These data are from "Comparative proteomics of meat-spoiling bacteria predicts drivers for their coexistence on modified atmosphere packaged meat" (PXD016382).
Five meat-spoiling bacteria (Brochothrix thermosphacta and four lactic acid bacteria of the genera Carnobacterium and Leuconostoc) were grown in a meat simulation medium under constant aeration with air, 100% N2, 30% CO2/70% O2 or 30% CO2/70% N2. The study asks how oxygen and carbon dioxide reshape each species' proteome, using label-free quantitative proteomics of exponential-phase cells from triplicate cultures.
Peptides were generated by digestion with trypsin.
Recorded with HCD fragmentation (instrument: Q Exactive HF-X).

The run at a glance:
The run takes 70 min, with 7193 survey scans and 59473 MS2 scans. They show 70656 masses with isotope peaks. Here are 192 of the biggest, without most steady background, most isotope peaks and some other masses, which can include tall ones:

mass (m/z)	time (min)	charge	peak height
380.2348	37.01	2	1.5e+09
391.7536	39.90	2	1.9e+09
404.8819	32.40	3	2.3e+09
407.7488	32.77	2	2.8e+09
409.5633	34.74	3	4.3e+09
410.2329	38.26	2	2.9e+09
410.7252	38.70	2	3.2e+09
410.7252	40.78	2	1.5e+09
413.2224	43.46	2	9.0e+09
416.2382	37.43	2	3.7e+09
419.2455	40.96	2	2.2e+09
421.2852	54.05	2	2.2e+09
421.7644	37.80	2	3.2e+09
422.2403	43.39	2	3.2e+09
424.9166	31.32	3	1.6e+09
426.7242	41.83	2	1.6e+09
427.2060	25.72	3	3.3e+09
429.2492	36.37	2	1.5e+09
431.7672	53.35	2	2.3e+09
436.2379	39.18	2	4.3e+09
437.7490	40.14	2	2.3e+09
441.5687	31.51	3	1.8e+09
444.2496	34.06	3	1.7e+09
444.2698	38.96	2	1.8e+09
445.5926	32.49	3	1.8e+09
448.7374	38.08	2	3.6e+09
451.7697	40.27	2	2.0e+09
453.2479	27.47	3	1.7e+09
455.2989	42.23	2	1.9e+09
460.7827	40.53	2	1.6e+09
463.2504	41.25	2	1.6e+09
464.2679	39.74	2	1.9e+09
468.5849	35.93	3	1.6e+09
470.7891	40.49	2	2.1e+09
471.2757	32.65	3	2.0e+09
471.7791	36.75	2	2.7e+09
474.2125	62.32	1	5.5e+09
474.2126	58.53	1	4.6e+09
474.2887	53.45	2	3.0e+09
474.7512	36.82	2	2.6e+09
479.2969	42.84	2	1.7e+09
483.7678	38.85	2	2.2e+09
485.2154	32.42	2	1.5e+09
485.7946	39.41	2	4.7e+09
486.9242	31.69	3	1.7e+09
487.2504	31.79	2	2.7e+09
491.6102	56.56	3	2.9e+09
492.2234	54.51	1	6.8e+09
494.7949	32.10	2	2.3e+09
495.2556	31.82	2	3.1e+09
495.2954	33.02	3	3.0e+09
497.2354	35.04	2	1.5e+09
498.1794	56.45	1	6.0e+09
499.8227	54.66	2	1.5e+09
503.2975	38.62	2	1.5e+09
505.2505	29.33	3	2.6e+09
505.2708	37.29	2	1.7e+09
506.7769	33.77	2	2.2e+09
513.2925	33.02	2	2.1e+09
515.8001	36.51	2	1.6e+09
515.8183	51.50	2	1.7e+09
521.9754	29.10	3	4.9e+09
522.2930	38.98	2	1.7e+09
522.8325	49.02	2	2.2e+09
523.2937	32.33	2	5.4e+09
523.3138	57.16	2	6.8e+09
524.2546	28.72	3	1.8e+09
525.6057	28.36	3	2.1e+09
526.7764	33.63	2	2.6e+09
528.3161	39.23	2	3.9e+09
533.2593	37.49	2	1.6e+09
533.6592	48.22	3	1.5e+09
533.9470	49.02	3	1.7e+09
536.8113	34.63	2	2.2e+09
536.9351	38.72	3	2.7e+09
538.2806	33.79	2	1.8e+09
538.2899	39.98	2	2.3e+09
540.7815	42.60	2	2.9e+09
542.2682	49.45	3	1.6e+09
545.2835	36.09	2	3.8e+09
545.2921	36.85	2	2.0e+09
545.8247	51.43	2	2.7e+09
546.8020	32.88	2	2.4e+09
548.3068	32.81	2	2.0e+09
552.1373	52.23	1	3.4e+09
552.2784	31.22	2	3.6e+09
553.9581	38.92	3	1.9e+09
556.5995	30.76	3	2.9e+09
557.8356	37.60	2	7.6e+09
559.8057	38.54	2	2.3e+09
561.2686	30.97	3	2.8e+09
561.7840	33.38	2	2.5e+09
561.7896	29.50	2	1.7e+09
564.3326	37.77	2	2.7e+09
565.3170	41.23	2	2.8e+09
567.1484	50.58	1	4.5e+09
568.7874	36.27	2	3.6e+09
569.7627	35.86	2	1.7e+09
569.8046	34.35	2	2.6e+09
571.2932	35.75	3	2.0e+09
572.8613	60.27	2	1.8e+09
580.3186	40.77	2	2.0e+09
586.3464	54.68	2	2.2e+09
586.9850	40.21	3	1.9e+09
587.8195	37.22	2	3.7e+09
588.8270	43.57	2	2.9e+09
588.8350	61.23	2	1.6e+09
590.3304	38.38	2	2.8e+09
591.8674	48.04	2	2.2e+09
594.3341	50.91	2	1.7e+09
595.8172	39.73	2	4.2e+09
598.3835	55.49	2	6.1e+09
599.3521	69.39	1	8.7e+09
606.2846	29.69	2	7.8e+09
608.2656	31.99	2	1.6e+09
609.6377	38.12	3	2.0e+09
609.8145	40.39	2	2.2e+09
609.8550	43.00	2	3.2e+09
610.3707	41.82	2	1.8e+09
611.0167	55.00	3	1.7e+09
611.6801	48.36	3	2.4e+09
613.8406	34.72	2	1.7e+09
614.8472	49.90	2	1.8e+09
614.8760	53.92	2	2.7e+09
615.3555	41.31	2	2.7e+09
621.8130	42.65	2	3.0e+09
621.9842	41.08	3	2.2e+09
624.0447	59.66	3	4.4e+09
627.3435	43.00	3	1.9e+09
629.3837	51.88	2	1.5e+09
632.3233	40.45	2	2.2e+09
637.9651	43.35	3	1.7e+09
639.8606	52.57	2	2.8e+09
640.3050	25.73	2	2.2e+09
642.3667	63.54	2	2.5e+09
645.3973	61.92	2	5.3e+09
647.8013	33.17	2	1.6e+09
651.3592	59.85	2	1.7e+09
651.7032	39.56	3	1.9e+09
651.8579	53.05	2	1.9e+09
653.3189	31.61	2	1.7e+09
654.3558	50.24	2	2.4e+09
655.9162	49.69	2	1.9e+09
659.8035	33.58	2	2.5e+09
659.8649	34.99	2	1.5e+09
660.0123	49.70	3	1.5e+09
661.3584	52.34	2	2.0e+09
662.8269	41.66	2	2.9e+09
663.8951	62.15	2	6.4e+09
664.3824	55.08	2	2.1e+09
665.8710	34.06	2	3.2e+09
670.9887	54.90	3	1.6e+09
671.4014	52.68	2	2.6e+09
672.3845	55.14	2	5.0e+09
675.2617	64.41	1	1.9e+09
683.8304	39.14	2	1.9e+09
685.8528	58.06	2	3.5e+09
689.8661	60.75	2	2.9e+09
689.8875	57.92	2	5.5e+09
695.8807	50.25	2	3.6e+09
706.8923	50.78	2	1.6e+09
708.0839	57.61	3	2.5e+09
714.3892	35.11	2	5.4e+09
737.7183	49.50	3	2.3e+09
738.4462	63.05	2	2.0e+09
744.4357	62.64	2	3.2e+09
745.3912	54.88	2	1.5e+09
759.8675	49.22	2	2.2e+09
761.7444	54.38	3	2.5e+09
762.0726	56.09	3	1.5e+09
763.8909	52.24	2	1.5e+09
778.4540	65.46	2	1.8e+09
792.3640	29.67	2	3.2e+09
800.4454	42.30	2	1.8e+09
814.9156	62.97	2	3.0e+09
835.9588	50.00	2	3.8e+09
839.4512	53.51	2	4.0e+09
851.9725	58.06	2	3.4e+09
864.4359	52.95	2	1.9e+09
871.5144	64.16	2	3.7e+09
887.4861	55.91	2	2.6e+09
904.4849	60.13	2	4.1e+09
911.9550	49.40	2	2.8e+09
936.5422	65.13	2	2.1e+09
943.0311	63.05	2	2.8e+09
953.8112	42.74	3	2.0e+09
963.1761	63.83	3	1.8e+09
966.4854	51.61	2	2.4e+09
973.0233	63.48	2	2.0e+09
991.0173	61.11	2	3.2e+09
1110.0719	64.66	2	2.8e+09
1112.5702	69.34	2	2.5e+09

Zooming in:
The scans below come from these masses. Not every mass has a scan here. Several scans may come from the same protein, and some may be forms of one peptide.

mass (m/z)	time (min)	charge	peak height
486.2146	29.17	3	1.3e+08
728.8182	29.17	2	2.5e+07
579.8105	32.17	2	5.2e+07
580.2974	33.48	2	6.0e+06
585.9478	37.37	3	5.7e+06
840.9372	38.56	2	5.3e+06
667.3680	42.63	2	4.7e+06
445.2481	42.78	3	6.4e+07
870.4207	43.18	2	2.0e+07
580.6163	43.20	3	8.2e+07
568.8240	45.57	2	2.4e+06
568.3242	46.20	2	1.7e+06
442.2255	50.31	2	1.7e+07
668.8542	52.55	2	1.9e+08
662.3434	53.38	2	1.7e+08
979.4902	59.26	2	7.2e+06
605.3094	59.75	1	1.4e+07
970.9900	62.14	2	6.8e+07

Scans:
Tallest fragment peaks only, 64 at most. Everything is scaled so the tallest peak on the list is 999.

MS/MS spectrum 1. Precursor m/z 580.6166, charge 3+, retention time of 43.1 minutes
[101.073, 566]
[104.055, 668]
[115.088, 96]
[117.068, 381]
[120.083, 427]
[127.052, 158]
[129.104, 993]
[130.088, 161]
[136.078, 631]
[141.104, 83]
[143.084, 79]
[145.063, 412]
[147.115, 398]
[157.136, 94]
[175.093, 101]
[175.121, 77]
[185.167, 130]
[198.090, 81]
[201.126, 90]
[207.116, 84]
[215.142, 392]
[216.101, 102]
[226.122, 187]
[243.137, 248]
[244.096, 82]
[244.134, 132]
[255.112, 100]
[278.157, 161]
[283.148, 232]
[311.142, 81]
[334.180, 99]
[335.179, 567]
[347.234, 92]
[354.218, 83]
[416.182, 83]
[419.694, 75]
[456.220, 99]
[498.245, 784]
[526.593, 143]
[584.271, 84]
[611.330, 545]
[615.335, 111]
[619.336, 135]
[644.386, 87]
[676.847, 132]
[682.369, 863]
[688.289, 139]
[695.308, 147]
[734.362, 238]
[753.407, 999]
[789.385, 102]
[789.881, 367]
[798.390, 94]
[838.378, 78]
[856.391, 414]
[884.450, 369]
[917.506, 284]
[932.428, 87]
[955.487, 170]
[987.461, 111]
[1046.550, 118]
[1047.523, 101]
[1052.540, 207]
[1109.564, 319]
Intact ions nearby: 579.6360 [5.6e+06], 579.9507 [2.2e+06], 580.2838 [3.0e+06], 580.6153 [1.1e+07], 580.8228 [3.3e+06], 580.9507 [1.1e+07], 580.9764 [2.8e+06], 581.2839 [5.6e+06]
Candidate sequences:
1. GSQDDKGPAMAALYGMK (high, 99%)
Protein: Dipeptidase (CKN69_10985, A0A7Z8G4U7)
Explained peaks: y(7) 753.407, y(1)-H2O 129.104, y(6) 682.369, y(4) 498.245, imm M 104.055, imm Y 136.078, y(3) 335.179, imm Q 101.073, y(5) 611.330, b(9) 856.391, b(2) 145.063, y(1) 147.115, a(2) 117.068, y(8) 884.450, y(15)-NH3(2+) 789.881, y(11) 1109.564, y(14)(2+) 734.362, y(10) 1052.540, int GPA 226.122, y(9) 955.487, y(2) 278.157, y(1)-NH3 130.088, b(2)-H2O 127.052, y(12)(2+) 619.336, int DK 244.134, y(13)(2+) 676.847, y(15)-H2O(2+) 789.385, int SQ 216.101, b(3)-H2O 255.112, int LYG 334.180, int AA-CO 115.088, y(15)(2+) 798.390, int KGPA 354.218, int DDKG 416.182, int QD 244.096, int SQ-H2O 198.090, int AA 143.084, b(9)-H2O 838.378, b(9)-H2O(2+) 419.694

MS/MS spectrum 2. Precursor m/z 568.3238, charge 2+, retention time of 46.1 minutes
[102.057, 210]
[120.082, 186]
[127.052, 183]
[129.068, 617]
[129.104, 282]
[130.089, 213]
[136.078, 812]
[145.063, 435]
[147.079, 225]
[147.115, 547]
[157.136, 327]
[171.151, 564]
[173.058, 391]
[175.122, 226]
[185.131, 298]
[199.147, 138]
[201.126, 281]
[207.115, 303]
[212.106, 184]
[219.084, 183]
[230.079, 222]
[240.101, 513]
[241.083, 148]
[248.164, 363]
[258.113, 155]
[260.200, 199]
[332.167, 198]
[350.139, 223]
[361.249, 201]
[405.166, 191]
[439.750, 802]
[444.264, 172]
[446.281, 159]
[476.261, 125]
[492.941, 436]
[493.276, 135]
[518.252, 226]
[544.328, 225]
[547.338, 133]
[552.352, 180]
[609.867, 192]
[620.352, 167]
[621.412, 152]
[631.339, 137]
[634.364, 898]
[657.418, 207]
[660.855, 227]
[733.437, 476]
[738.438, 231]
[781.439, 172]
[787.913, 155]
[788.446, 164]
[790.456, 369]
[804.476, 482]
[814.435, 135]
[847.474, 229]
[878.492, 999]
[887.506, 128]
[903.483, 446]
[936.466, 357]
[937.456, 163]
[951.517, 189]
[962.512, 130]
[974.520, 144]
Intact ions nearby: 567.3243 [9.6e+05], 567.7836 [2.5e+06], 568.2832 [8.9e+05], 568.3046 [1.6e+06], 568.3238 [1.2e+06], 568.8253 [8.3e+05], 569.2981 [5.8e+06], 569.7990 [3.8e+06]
Candidate sequences:
1. LAM(ox)ALQMITK (high, 99%)
Protein: Dipeptidase (CKN69_10985, A0A7Z8G4U7)
Explained peaks: y(1) 147.115, y(7) 804.476, y(6) 733.437, y(2) 248.164, a(2) 157.136, b(2) 185.131, y(1)-H2O 129.104, y(1)-NH3 130.089, y(3) 361.249, b(3) 332.167, y(8) 951.517, y(8)-CH4SO(2+) 444.264, y(5) 620.352, y(8)(2+) 476.261
Further peaks fit a co-eluting peptide: YADMLQIGAR (2+), giving y(1) 175.122, b(3) 350.139, y(5) 544.328, y(6) 657.418, y(8) 903.483, y(9) 974.520

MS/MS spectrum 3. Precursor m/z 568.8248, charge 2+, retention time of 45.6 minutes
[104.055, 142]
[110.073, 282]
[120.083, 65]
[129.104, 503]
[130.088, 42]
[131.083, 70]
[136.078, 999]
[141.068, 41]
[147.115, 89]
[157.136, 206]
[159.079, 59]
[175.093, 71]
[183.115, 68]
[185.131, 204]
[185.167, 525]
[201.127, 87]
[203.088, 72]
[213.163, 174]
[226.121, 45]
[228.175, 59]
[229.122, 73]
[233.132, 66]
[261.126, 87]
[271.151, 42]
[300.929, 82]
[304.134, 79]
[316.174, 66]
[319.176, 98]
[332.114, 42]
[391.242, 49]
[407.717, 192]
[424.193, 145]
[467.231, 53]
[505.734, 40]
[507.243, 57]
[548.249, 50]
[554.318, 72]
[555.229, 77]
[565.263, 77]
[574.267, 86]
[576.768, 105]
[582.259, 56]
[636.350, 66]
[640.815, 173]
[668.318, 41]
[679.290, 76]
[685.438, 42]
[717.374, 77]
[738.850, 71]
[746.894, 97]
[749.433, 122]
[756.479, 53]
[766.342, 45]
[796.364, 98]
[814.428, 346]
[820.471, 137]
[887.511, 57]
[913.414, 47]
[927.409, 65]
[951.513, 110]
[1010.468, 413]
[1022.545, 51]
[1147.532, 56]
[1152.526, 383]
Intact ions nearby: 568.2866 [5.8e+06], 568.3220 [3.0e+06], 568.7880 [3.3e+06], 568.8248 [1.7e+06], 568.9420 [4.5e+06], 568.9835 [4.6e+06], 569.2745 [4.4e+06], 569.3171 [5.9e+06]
Candidate sequences:
1. LAMALQM(ox)ITK with an M+1 precursor (fairly high, 95%)
Protein: Dipeptidase (CKN69_10985, A0A7Z8G4U7)
Explained peaks: y(1)-H2O 129.104, a(2) 157.136, b(2) 185.131, imm M 104.055, y(7) 820.471, y(6) 749.433, y(8) 951.513, y(1) 147.115, y(5) 636.350, b(3) 316.174, y(8)-CH4SO 887.511, y(9) 1022.545, y(6)-CH4SO 685.438, y(1)-NH3 130.088

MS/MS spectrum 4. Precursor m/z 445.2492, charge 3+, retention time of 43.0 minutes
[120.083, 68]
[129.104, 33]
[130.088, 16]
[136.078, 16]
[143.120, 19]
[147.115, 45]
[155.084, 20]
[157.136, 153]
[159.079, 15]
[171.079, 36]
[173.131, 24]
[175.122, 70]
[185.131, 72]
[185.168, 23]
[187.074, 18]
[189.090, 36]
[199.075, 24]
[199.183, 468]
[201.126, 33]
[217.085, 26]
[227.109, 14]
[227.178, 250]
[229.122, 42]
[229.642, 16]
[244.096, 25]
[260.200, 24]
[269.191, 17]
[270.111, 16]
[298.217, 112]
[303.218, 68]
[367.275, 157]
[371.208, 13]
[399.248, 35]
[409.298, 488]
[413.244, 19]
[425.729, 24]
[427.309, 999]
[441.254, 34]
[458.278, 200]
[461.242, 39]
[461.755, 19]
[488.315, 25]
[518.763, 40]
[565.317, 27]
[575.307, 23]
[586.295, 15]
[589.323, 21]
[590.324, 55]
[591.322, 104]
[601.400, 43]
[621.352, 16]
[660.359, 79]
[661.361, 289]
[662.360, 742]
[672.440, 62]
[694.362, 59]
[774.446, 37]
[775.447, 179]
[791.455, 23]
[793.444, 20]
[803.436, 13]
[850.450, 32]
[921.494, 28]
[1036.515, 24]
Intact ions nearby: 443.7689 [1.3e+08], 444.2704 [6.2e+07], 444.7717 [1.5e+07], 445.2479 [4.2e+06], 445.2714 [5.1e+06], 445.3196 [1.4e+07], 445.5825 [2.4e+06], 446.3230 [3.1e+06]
Candidate sequences:
1. ALIDAGVEFDKR (fairly high, 90%)
Protein: Dipeptidase (CKN69_10985, A0A7Z8G4U7)
Explained peaks: a(2) 157.136, b(3) 298.217, b(2) 185.131, y(1) 175.122, y(2) 303.218, imm F 120.083, y(5) 694.362, y(9)(2+) 518.763, y(7) 850.450, y(8) 921.494, y(4) 565.317, y(7)(2+) 425.729, y(9) 1036.515, y(10)(2+) 575.307, b(4) 413.244

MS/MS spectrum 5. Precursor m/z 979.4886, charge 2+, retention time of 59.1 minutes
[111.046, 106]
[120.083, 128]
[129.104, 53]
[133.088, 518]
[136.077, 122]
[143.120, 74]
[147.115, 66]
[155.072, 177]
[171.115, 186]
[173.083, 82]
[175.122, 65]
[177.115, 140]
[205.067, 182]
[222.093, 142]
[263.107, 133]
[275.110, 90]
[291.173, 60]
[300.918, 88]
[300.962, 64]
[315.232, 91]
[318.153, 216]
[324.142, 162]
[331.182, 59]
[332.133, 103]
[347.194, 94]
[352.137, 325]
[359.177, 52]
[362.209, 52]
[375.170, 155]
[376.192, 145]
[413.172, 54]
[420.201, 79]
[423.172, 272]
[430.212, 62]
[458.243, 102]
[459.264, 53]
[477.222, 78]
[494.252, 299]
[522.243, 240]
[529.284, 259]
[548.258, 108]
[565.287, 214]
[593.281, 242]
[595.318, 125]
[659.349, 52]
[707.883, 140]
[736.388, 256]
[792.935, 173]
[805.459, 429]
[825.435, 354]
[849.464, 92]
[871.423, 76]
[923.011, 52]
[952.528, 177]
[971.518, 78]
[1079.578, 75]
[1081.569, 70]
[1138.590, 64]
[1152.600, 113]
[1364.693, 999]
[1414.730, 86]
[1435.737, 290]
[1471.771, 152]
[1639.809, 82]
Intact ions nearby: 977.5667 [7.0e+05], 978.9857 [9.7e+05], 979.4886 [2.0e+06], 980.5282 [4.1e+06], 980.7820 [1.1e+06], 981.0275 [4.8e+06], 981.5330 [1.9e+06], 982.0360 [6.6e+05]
Candidate sequences:
1. AVM(ox)GFAPDAEFPLTFAEK with an M+1 precursor (high, 99%)
Protein: Dipeptidase (CKN69_10985, A0A7Z8G4U7)
Explained peaks: y(12) 1364.693, y(7) 805.459, int M(ox)GF 352.137, a(5) 494.252, y(13) 1435.737, int M(ox)GFA 423.172, b(6)-CH4SO 529.284, b(6) 593.281, b(5) 522.243, b(3) 318.153, a(6) 565.287, b(2) 171.115, int M(ox)G 205.067, y(8) 952.528, b(4) 375.170, imm F 120.083, y(5) 595.318, y(10) 1152.600, b(5)-CH4SO 458.243, y(3) 347.194, y(15) 1639.809, a(2) 143.120, y(9) 1081.569, y(1) 147.115, int PDAE 413.172, int FPLT 459.264, y(1)-H2O 129.104, int LTF 362.209, int PLTFAE 659.349

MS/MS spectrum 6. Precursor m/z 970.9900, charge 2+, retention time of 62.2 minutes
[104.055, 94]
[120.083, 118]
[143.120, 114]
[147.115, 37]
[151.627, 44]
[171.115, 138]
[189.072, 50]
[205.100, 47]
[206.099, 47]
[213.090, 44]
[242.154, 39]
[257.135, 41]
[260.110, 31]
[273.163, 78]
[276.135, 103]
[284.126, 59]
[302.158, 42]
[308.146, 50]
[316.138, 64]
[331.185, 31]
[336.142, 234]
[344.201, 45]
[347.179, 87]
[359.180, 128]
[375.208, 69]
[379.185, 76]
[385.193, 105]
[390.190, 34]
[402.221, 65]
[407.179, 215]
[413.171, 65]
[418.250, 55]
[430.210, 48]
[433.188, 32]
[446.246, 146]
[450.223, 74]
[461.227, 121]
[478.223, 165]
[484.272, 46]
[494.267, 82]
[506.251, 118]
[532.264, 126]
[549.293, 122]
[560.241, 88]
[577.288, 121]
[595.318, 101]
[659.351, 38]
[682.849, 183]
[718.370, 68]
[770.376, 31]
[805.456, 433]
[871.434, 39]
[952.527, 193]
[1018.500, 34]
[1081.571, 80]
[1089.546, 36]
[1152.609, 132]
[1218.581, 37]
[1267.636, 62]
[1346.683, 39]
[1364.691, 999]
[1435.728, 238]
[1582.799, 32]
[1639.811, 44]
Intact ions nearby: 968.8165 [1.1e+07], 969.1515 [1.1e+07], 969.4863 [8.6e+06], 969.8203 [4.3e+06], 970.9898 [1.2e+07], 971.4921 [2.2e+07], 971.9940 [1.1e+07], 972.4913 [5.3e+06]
Candidate sequences:
1. AVMGFAPDAEFPLTFAEK (high, 99%)
Protein: Dipeptidase (CKN69_10985, A0A7Z8G4U7)
Explained peaks: y(12) 1364.691, y(7) 805.456, y(13) 1435.728, int MGF 336.142, int MGFA 407.179, y(8) 952.527, y(12)(2+) 682.849, b(2) 171.115, y(10) 1152.609, b(4) 359.180, a(6) 549.293, b(6) 577.288, b(5) 506.251, imm F 120.083, a(2) 143.120, int GFA 276.135, y(5) 595.318, imm M 104.055, int PDAEF 560.241, y(4) 494.267, y(9) 1081.571, y(13)(2+) 718.370, int PDAE 413.171, y(11) 1267.636, int APD 284.126, int MG 189.072, int GF 205.100, int PD 213.090, y(15) 1639.811, b(3) 302.158, y(12)-H2O 1346.683, int PLTFAE 659.351, y(1) 147.115, y(14) 1582.799, a(4) 331.185

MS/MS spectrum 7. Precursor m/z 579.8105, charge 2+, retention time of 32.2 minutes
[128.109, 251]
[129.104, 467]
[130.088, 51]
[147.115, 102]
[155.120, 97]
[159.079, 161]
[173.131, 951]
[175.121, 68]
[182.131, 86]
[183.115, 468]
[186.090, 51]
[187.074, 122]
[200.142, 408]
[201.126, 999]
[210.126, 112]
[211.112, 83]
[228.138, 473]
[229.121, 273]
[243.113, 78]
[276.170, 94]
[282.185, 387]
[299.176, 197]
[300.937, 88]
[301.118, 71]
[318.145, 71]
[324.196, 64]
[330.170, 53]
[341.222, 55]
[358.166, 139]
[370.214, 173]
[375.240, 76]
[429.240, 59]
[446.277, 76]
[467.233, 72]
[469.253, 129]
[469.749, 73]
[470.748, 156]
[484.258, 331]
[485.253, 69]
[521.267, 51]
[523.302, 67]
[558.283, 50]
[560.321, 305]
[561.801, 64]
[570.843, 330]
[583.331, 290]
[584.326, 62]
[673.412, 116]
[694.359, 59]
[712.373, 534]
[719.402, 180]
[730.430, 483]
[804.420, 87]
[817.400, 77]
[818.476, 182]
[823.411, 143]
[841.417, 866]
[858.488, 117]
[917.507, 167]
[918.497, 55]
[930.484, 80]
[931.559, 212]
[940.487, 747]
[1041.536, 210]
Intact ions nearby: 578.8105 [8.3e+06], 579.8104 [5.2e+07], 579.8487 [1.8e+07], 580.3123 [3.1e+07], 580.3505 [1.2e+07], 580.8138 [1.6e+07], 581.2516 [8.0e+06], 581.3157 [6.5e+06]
Candidate sequences:
1. DANQGINAVTR (fairly high, 90%)
Protein: Dipeptidase (CKN69_10985, A0A7Z8G4U7)
Explained peaks: y(7) 730.430, y(5) 560.321, a(2) 159.079, b(2) 187.074, y(8) 858.488, y(6) 673.412, y(2) 276.170, y(4) 446.277, y(3) 375.240, b(3) 301.118, y(1) 175.121

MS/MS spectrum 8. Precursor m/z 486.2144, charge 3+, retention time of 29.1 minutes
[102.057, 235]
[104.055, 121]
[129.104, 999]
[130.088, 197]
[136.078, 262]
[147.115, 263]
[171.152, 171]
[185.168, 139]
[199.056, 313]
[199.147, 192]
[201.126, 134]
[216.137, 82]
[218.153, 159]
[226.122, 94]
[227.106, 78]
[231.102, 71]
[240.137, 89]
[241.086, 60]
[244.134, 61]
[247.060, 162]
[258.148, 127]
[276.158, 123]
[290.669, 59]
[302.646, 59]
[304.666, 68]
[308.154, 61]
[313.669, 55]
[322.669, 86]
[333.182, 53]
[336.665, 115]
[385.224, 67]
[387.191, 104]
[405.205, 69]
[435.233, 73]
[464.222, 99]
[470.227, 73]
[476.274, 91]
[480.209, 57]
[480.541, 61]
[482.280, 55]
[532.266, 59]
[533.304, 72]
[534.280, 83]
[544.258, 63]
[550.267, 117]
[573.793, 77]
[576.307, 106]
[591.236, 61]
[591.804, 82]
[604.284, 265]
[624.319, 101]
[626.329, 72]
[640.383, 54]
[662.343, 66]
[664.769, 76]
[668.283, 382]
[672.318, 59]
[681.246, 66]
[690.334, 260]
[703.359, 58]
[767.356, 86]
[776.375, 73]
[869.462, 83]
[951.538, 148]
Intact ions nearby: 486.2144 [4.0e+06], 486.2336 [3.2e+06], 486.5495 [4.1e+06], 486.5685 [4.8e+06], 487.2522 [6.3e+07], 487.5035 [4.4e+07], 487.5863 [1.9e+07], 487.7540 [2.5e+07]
Candidate sequences:
1. C(pyrocam)MDKYNEKEEK (medium, 70%)
Protein: Dipeptidase (CKN69_10985, A0A7Z8G4U7), if the peptide is right
Explained peaks: y(1)-H2O 129.104, y(1) 147.115, imm Y 136.078, imm E 102.057, y(1)-NH3 130.088, a(2) 247.060, y(2)-H2O 258.148, y(2) 276.158, imm M 104.055, y(3)-H2O 387.191, y(5)-H2O(2+) 322.669, y(8)(2+) 534.280, y(9)(2+) 591.804, y(6) 776.375, y(7)(2+) 470.227, y(4) 533.304, y(3) 405.205, b(5) 681.246, y(5) 662.343, b(9)(2+) 591.236, precursor-NH3(3+) 480.541, precursor-H2O(3+) 480.209

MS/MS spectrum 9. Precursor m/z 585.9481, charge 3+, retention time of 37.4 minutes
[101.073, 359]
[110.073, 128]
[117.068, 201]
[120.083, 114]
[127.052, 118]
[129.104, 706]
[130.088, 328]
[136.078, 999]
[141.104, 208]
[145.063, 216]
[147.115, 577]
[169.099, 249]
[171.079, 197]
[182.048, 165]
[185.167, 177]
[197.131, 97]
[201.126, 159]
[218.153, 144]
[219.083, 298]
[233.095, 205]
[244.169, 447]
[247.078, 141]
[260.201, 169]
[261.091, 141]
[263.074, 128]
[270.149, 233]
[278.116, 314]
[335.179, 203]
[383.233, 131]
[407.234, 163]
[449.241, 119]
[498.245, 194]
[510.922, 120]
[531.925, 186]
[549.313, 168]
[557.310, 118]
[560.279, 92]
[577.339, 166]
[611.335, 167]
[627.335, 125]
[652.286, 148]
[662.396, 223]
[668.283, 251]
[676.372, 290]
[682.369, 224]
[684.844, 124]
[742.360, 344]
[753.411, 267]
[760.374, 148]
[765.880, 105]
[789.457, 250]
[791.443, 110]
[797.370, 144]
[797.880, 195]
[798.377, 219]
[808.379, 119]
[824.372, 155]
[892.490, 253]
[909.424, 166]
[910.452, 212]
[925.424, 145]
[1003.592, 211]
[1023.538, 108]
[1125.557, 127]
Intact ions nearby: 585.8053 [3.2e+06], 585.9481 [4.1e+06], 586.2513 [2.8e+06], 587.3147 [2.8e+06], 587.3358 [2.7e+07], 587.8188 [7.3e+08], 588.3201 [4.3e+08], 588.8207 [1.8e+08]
Relative to scan 1, the neutral mass is about 15.99 Da heavier. The peaks in common include scan 1's b(2), y(1), y(3), y(4), y(5), y(6) and y(7). Moved by the same mass, divided by the ion's charge: that scan's y(11) to 1125.557, y(12)(2+) to 627.335, y(13)(2+) to 684.844, y(14)(2+) to 742.360.
Candidate sequences:
1. GSQDDKGPAM(ox)AALYGMK (high, 99%)
Protein: Dipeptidase (CKN69_10985, A0A7Z8G4U7)
Explained peaks: imm Y 136.078, y(1)-H2O 129.104, y(1) 147.115, imm Q 101.073, y(14)(2+) 742.360, y(1)-NH3 130.088, y(7) 753.411, y(6) 682.369, y(15)-NH3(2+) 13C 798.377, b(2) 145.063, y(3) 335.179, a(2) 117.068, y(15)-NH3(2+) 797.880, y(4) 498.245, y(5) 611.335, y(11) 1125.557, y(12)(2+) 627.335, y(13)(2+) 684.844, b(2)-H2O 127.052
Further peaks fit a co-eluting peptide: YNTELAAYPK (2+), giving y(2) 244.169, b(2) 278.116, y(3) 407.234, y(5) 549.313, y(6) 662.396, y(7) 791.443, y(8) 892.490

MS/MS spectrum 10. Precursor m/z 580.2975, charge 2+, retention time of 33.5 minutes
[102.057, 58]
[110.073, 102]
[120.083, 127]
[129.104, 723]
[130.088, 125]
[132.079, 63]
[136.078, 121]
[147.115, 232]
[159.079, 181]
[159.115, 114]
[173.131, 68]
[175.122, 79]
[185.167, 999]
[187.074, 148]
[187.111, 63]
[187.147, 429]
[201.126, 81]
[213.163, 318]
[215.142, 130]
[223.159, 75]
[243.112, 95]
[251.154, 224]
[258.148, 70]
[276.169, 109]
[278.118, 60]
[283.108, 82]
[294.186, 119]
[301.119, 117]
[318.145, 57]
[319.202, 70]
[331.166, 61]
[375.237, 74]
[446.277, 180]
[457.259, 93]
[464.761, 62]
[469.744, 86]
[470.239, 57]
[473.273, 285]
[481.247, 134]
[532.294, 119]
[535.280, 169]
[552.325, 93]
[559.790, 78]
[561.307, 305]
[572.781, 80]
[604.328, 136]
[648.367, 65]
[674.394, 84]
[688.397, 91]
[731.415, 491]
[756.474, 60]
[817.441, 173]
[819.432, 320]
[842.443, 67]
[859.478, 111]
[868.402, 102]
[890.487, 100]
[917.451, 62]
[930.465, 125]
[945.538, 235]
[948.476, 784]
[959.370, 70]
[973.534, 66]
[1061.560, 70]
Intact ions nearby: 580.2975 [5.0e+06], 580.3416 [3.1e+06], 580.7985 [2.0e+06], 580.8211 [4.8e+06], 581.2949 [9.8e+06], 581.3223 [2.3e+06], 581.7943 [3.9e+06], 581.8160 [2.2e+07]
Compared with scan 7, this peptide measures about 0.97 Da heavier. Recurring here: that scan's b(2), b(3), y(1), y(2), y(3) and y(4). Shifted by that mass: scan 7's y(5) to 561.307, y(6) to 674.394, y(7) to 731.415, y(8) to 859.478.
Candidate sequences:
1. DANQGIN(deam)AVTR (high, 99%)
Protein: Dipeptidase (CKN69_10985, A0A7Z8G4U7)
Explained peaks: y(7) 731.415, y(5) 561.307, a(2) 159.079, y(4) 446.277, b(2) 187.074, b(3) 301.119, y(8) 859.478, y(2) 276.169, y(6) 674.394, b(3)-H2O 283.108, y(1) 175.122, y(3) 375.237, y(8)-NH3 842.443

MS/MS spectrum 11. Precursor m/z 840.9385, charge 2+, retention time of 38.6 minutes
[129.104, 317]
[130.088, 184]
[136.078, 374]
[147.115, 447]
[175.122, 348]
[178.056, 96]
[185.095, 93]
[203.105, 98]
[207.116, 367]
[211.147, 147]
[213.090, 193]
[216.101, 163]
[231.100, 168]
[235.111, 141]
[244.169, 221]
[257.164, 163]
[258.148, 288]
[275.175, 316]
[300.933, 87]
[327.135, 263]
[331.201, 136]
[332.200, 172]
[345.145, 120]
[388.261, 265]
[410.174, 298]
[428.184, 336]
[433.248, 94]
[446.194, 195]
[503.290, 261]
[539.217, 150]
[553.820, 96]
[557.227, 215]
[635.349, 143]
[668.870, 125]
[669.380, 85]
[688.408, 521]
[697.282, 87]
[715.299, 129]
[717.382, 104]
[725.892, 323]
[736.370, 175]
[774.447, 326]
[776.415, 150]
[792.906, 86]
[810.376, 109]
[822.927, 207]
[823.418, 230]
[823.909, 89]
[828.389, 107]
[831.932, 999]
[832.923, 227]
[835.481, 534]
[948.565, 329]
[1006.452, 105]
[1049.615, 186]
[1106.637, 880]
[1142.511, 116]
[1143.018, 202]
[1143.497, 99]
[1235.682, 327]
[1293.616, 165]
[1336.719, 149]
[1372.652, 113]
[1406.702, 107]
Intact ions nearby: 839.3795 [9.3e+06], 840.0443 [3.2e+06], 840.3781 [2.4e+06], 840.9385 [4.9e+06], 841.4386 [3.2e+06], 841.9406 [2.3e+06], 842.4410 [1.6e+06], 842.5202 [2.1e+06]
Candidate sequences:
1. ETNTEGTLFGKDIQK (high, 99%)
Protein: Dipeptidase (CKN69_10985, A0A7Z8G4U7)
Explained peaks: precursor-H2O(2+) 831.932, y(10) 1106.637, y(7) 835.481, y(6) 688.408, y(1) 147.115, b(4)-H2O 428.184, y(8) 948.565, y(11) 1235.682, y(13)(2+) 725.892, y(1)-H2O 129.104, y(2) 275.175, y(2)-NH3 258.148, y(3) 388.261, b(3)-H2O 327.135, y(4) 503.290, b(5)-H2O 557.227, b(4) 446.194, b(2)-H2O 213.090, y(9) 1049.615, y(1)-NH3 130.088, b(2) 231.100, b(12) 1293.616, y(2)-H2O 257.164, int TN 216.101, y(14)(2+) 776.415, y(12) 1336.719, b(7)-H2O 715.299, y(12)(2+) 668.870, b(3) 345.145, b(13) 1406.702, b(8)-H2O 828.389, y(13)-NH3(2+) 717.382, a(2) 203.105, y(10)(2+) 553.820

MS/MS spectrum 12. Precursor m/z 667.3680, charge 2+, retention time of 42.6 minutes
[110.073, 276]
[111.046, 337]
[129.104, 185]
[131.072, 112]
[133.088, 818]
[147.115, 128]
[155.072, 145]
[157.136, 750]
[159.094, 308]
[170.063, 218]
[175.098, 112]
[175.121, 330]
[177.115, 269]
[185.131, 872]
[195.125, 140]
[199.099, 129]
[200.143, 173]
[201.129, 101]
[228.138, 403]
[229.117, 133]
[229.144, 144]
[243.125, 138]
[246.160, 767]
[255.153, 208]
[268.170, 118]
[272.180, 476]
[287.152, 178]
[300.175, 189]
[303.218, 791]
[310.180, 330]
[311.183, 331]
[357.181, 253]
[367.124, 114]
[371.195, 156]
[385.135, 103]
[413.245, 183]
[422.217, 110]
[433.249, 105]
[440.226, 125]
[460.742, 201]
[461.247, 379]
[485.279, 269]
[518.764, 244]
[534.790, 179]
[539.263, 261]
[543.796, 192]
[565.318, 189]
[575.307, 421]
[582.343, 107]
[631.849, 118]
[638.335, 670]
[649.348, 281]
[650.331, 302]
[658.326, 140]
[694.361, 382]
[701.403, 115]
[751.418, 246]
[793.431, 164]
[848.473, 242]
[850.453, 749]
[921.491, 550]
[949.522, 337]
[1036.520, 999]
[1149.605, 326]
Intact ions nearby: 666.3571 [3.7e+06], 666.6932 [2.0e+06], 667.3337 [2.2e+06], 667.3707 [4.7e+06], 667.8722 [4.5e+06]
The same neutral mass as scan 4, in a different charge state and at about the same time. Recurring here: that scan's y(2), y(4), y(5), y(7), y(8), y(9), y(9)(2+) and y(10)(2+).
Candidate sequences:
1. ALIDAGVEFDKR (high, 99%)
Protein: Dipeptidase (CKN69_10985, A0A7Z8G4U7)
Explained peaks: y(9) 1036.520, b(2) 185.131, y(2) 303.218, a(2) 157.136, y(7) 850.453, y(8) 921.491, y(10)(2+) 575.307, int AGV 228.138, y(5) 694.361, y(8)(2+) 461.247, y(1) 175.121, y(10) 1149.605, int IDAG 357.181, y(9)(2+) 518.764, y(4) 565.318, b(4) 413.245, y(6) 793.431, y(11)(2+) 631.849

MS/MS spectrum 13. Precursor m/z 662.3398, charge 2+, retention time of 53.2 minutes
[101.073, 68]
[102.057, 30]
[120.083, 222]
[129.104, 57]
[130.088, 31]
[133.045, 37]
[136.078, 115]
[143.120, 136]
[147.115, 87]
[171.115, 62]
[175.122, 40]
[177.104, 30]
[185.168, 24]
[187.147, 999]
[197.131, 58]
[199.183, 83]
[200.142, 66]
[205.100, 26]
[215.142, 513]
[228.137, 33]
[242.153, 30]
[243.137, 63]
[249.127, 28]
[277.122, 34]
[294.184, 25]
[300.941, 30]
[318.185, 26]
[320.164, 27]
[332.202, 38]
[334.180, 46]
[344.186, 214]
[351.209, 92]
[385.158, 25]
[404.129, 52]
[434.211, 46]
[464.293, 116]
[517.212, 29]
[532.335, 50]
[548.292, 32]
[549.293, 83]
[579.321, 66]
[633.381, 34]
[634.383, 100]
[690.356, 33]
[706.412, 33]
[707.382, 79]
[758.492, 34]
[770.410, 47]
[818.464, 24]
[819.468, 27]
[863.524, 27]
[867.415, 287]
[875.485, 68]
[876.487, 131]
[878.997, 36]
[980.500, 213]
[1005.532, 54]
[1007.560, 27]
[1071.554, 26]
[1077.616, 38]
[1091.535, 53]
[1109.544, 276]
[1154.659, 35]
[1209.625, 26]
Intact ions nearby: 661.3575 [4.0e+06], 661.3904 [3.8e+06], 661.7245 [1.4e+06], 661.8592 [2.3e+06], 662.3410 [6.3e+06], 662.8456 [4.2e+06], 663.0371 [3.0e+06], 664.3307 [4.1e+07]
Candidate sequences:
1. TLEIC(cam)QDLGFK (fairly high, 90%)
Protein: Dipeptidase (CKN69_10985, A0A7Z8G4U7)
Explained peaks: a(2) 187.147, b(2) 215.142, y(7) 867.415, y(9) 1109.544, imm F 120.083, b(3) 344.186, y(8) 980.500, y(4) 464.293, y(3) 351.209, y(1) 147.115, y(6) 707.382, imm Q 101.073, y(5) 579.321, int LE 243.137, b(2)-H2O 197.131, y(1)-H2O 129.104, y(9)-H2O 1091.535, int C(cam)QD 404.129, y(7)(2+) 434.211, y(3)-NH3 334.180, imm C(cam) 133.045, y(6)-NH3 690.356, y(1)-NH3 130.088, int GF-CO 177.104, imm E 102.057, int IC(cam)QD 517.212, int GF 205.100, y(2) 294.184
Further peaks fit a co-eluting peptide: LGFEGGQTPLFR (2+), giving b(2) 171.115, y(1) 175.122, b(3) 318.185, y(4) 532.335, y(5) 633.381, y(7) 818.464, y(8) 875.485

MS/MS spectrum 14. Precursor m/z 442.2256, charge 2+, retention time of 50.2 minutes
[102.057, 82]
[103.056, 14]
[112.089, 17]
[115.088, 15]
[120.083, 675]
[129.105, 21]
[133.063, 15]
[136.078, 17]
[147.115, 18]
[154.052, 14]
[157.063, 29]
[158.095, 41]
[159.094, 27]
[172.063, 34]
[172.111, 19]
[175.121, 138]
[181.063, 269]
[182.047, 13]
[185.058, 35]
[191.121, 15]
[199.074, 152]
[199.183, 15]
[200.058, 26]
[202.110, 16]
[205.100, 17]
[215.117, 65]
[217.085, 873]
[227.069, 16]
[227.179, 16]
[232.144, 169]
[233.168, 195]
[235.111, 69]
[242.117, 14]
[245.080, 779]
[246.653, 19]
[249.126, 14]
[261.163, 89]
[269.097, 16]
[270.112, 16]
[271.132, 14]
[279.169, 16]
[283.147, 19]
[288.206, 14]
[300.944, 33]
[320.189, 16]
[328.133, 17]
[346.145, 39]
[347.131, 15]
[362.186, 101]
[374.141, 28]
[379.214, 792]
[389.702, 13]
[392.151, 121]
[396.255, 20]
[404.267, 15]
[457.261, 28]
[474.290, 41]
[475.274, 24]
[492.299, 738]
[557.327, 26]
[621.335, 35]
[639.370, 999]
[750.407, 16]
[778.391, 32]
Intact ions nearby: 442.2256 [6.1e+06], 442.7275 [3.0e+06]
Candidate sequences:
1. DEFLFGR (high, 99%)
Protein: Dipeptidase (CKN69_10985, A0A7Z8G4U7)
Explained peaks: y(5) 639.370, a(2) 217.085, y(3) 379.214, b(2) 245.080, y(4) 492.299, imm F 120.083, int FL-CO 233.168, y(2) 232.144, y(1) 175.121, b(3) 392.151, y(3)-NH3 362.186, int FL 261.163, imm E 102.057, y(2)-NH3 215.117, y(4)-H2O 474.290, y(1)-NH3 158.095, b(3)-H2O 374.141, y(4)-NH3 475.274, y(4)(2+) 246.653, int FG 205.100, imm R-NH3 112.089, b(2)-H2O 227.069, y(6)-H2O 750.407, y(5)(2+) 320.189

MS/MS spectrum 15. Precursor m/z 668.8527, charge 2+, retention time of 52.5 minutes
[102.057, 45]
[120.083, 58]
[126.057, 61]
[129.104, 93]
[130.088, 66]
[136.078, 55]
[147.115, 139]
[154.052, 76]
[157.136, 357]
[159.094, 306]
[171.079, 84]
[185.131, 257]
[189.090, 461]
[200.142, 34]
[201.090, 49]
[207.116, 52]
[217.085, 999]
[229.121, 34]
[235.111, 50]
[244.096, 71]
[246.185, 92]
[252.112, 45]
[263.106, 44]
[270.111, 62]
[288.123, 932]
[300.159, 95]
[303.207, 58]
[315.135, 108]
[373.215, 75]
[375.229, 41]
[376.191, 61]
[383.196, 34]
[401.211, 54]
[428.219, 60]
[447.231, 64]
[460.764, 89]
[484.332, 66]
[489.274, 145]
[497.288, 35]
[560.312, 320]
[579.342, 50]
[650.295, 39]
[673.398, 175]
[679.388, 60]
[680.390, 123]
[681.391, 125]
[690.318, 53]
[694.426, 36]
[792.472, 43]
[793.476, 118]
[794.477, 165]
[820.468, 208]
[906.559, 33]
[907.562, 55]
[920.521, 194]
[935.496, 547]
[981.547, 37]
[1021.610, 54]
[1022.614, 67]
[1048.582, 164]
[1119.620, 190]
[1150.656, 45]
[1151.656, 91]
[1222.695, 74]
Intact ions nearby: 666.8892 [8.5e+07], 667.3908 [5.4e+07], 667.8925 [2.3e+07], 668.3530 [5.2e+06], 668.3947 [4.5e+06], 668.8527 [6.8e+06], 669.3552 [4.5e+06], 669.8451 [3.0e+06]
Candidate sequences:
1. SEAIDFIANEVK with an M+1 precursor (high, 99%)
Protein: Dipeptidase (CKN69_10985, A0A7Z8G4U7)
Explained peaks: b(2) 217.085, b(3) 288.123, y(8) 935.496, a(2) 189.090, int AI-CO 157.136, y(5) 560.312, int AI 185.131, y(7) 820.468, y(10) 1119.620, y(6) 673.398, y(9) 1048.582, y(4) 489.274, y(1) 147.115, int ANE 315.135, int AID 300.159, y(1)-H2O 129.104, y(2) 246.185, a(4) 373.215, int NE 244.096, y(1)-NH3 130.088, int AIDF 447.231, b(3)-H2O 270.111, int IDF 376.191, int IANE 428.219, imm F 120.083, b(4) 401.211, int DF-CO 235.111, int EA 201.090, imm E 102.057, int DF 263.106, y(3) 375.229, b(4)-H2O 383.196, int ID 229.121

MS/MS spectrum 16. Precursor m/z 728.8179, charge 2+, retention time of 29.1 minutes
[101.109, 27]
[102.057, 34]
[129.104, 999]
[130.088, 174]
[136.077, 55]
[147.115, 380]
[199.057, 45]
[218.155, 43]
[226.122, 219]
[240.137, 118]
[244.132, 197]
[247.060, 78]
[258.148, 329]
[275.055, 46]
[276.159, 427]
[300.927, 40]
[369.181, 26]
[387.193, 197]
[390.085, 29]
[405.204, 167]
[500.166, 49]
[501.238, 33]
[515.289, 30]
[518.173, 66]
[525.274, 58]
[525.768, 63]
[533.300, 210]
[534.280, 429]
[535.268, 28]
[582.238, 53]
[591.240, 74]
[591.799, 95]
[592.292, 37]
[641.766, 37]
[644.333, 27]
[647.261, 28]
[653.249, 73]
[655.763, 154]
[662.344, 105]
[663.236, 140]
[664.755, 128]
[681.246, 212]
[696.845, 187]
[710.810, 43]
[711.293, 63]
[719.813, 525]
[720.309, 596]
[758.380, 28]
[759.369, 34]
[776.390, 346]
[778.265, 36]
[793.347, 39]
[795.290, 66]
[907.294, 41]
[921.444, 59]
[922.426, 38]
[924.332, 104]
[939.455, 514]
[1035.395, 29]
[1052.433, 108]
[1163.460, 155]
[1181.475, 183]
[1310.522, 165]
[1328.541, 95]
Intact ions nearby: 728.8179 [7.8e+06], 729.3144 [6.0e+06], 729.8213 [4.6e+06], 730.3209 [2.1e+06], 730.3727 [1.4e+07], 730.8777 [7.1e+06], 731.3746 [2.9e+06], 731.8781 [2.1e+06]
Candidate sequences:
1. C(pyrocam)MDKYNEKEEK (medium, 75%)
Protein: Dipeptidase (CKN69_10985, A0A7Z8G4U7), if the peptide is right
Explained peaks: y(1)-H2O 129.104, precursor-NH3(2+) 720.309, precursor-H2O(2+) 719.813, y(7) 939.455, y(8)(2+) 534.280, y(2) 276.159, y(1) 147.115, y(6) 776.390, y(2)-H2O 258.148, b(5) 681.246, y(4) 533.300, y(3)-H2O 387.193, int DK 244.132, b(9) 1181.475, y(1)-NH3 130.088, y(3) 405.204, b(10) 1310.522, b(9)-H2O 1163.460, b(10)(2+) 655.763, b(5)-H2O 663.236, b(8) 1052.433, y(5) 662.344, b(7) 924.332, y(9)(2+) 591.799, a(2) 247.060, b(9)(2+) 591.240, a(5) 653.249, b(6) 795.290, y(8)-NH3(2+) 525.768, y(7)-H2O 921.444, y(8)-H2O(2+) 525.274, imm Y 136.077, b(9)-H2O(2+) 582.238, b(4)-H2O 500.166, b(2) 275.055, y(7)-NH3 922.426, b(6)-NH3 778.265, y(6)-NH3 759.369, imm E 102.057, int NEKE 501.238, y(4)-H2O 515.289, b(3) 390.085, y(6)-H2O 758.380, imm K 101.109, y(5)-H2O 644.333

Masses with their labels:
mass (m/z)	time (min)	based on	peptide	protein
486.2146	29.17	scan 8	C(pyrocam)MDKYNEKEEK (uncertain)	Dipeptidase (A0A7Z8G4U7), if the peptide is right
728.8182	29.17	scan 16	C(pyrocam)MDKYNEKEEK (uncertain)	Dipeptidase (A0A7Z8G4U7), if the peptide is right
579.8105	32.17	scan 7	DANQGINAVTR	Dipeptidase (A0A7Z8G4U7)
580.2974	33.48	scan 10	DANQGIN(deam)AVTR	Dipeptidase (A0A7Z8G4U7)
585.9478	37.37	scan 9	GSQDDKGPAM(ox)AALYGMK	Dipeptidase (A0A7Z8G4U7)
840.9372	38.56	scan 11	ETNTEGTLFGKDIQK	Dipeptidase (A0A7Z8G4U7)
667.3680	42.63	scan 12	ALIDAGVEFDKR	Dipeptidase (A0A7Z8G4U7)
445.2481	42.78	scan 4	ALIDAGVEFDKR	Dipeptidase (A0A7Z8G4U7)
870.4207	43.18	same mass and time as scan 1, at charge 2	GSQDDKGPAMAALYGMK	Dipeptidase (A0A7Z8G4U7)
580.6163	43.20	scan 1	GSQDDKGPAMAALYGMK	Dipeptidase (A0A7Z8G4U7)
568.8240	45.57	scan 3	LAMALQM(ox)ITK with an M+1 precursor	Dipeptidase (A0A7Z8G4U7)
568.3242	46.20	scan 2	LAM(ox)ALQMITK	Dipeptidase (A0A7Z8G4U7)
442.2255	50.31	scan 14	DEFLFGR	Dipeptidase (A0A7Z8G4U7)
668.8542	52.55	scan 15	SEAIDFIANEVK with an M+1 precursor	Dipeptidase (A0A7Z8G4U7)
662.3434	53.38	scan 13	TLEIC(cam)QDLGFK	Dipeptidase (A0A7Z8G4U7)
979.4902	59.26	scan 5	AVM(ox)GFAPDAEFPLTFAEK with an M+1 precursor	Dipeptidase (A0A7Z8G4U7)
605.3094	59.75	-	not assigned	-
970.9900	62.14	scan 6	AVMGFAPDAEFPLTFAEK	Dipeptidase (A0A7Z8G4U7)

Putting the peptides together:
- Scans 1, 2, 3, 4, 5, 6, 7, 9, 10, 11, 12, 13, 14 and 15: 9 peptides of Dipeptidase (CKN69_10985, A0A7Z8G4U7). These scans cover residues 29-43, 48-58, 107-142, 168-185 and 254-286 of its 445 residues. Scans 8 and 16 may belong here too.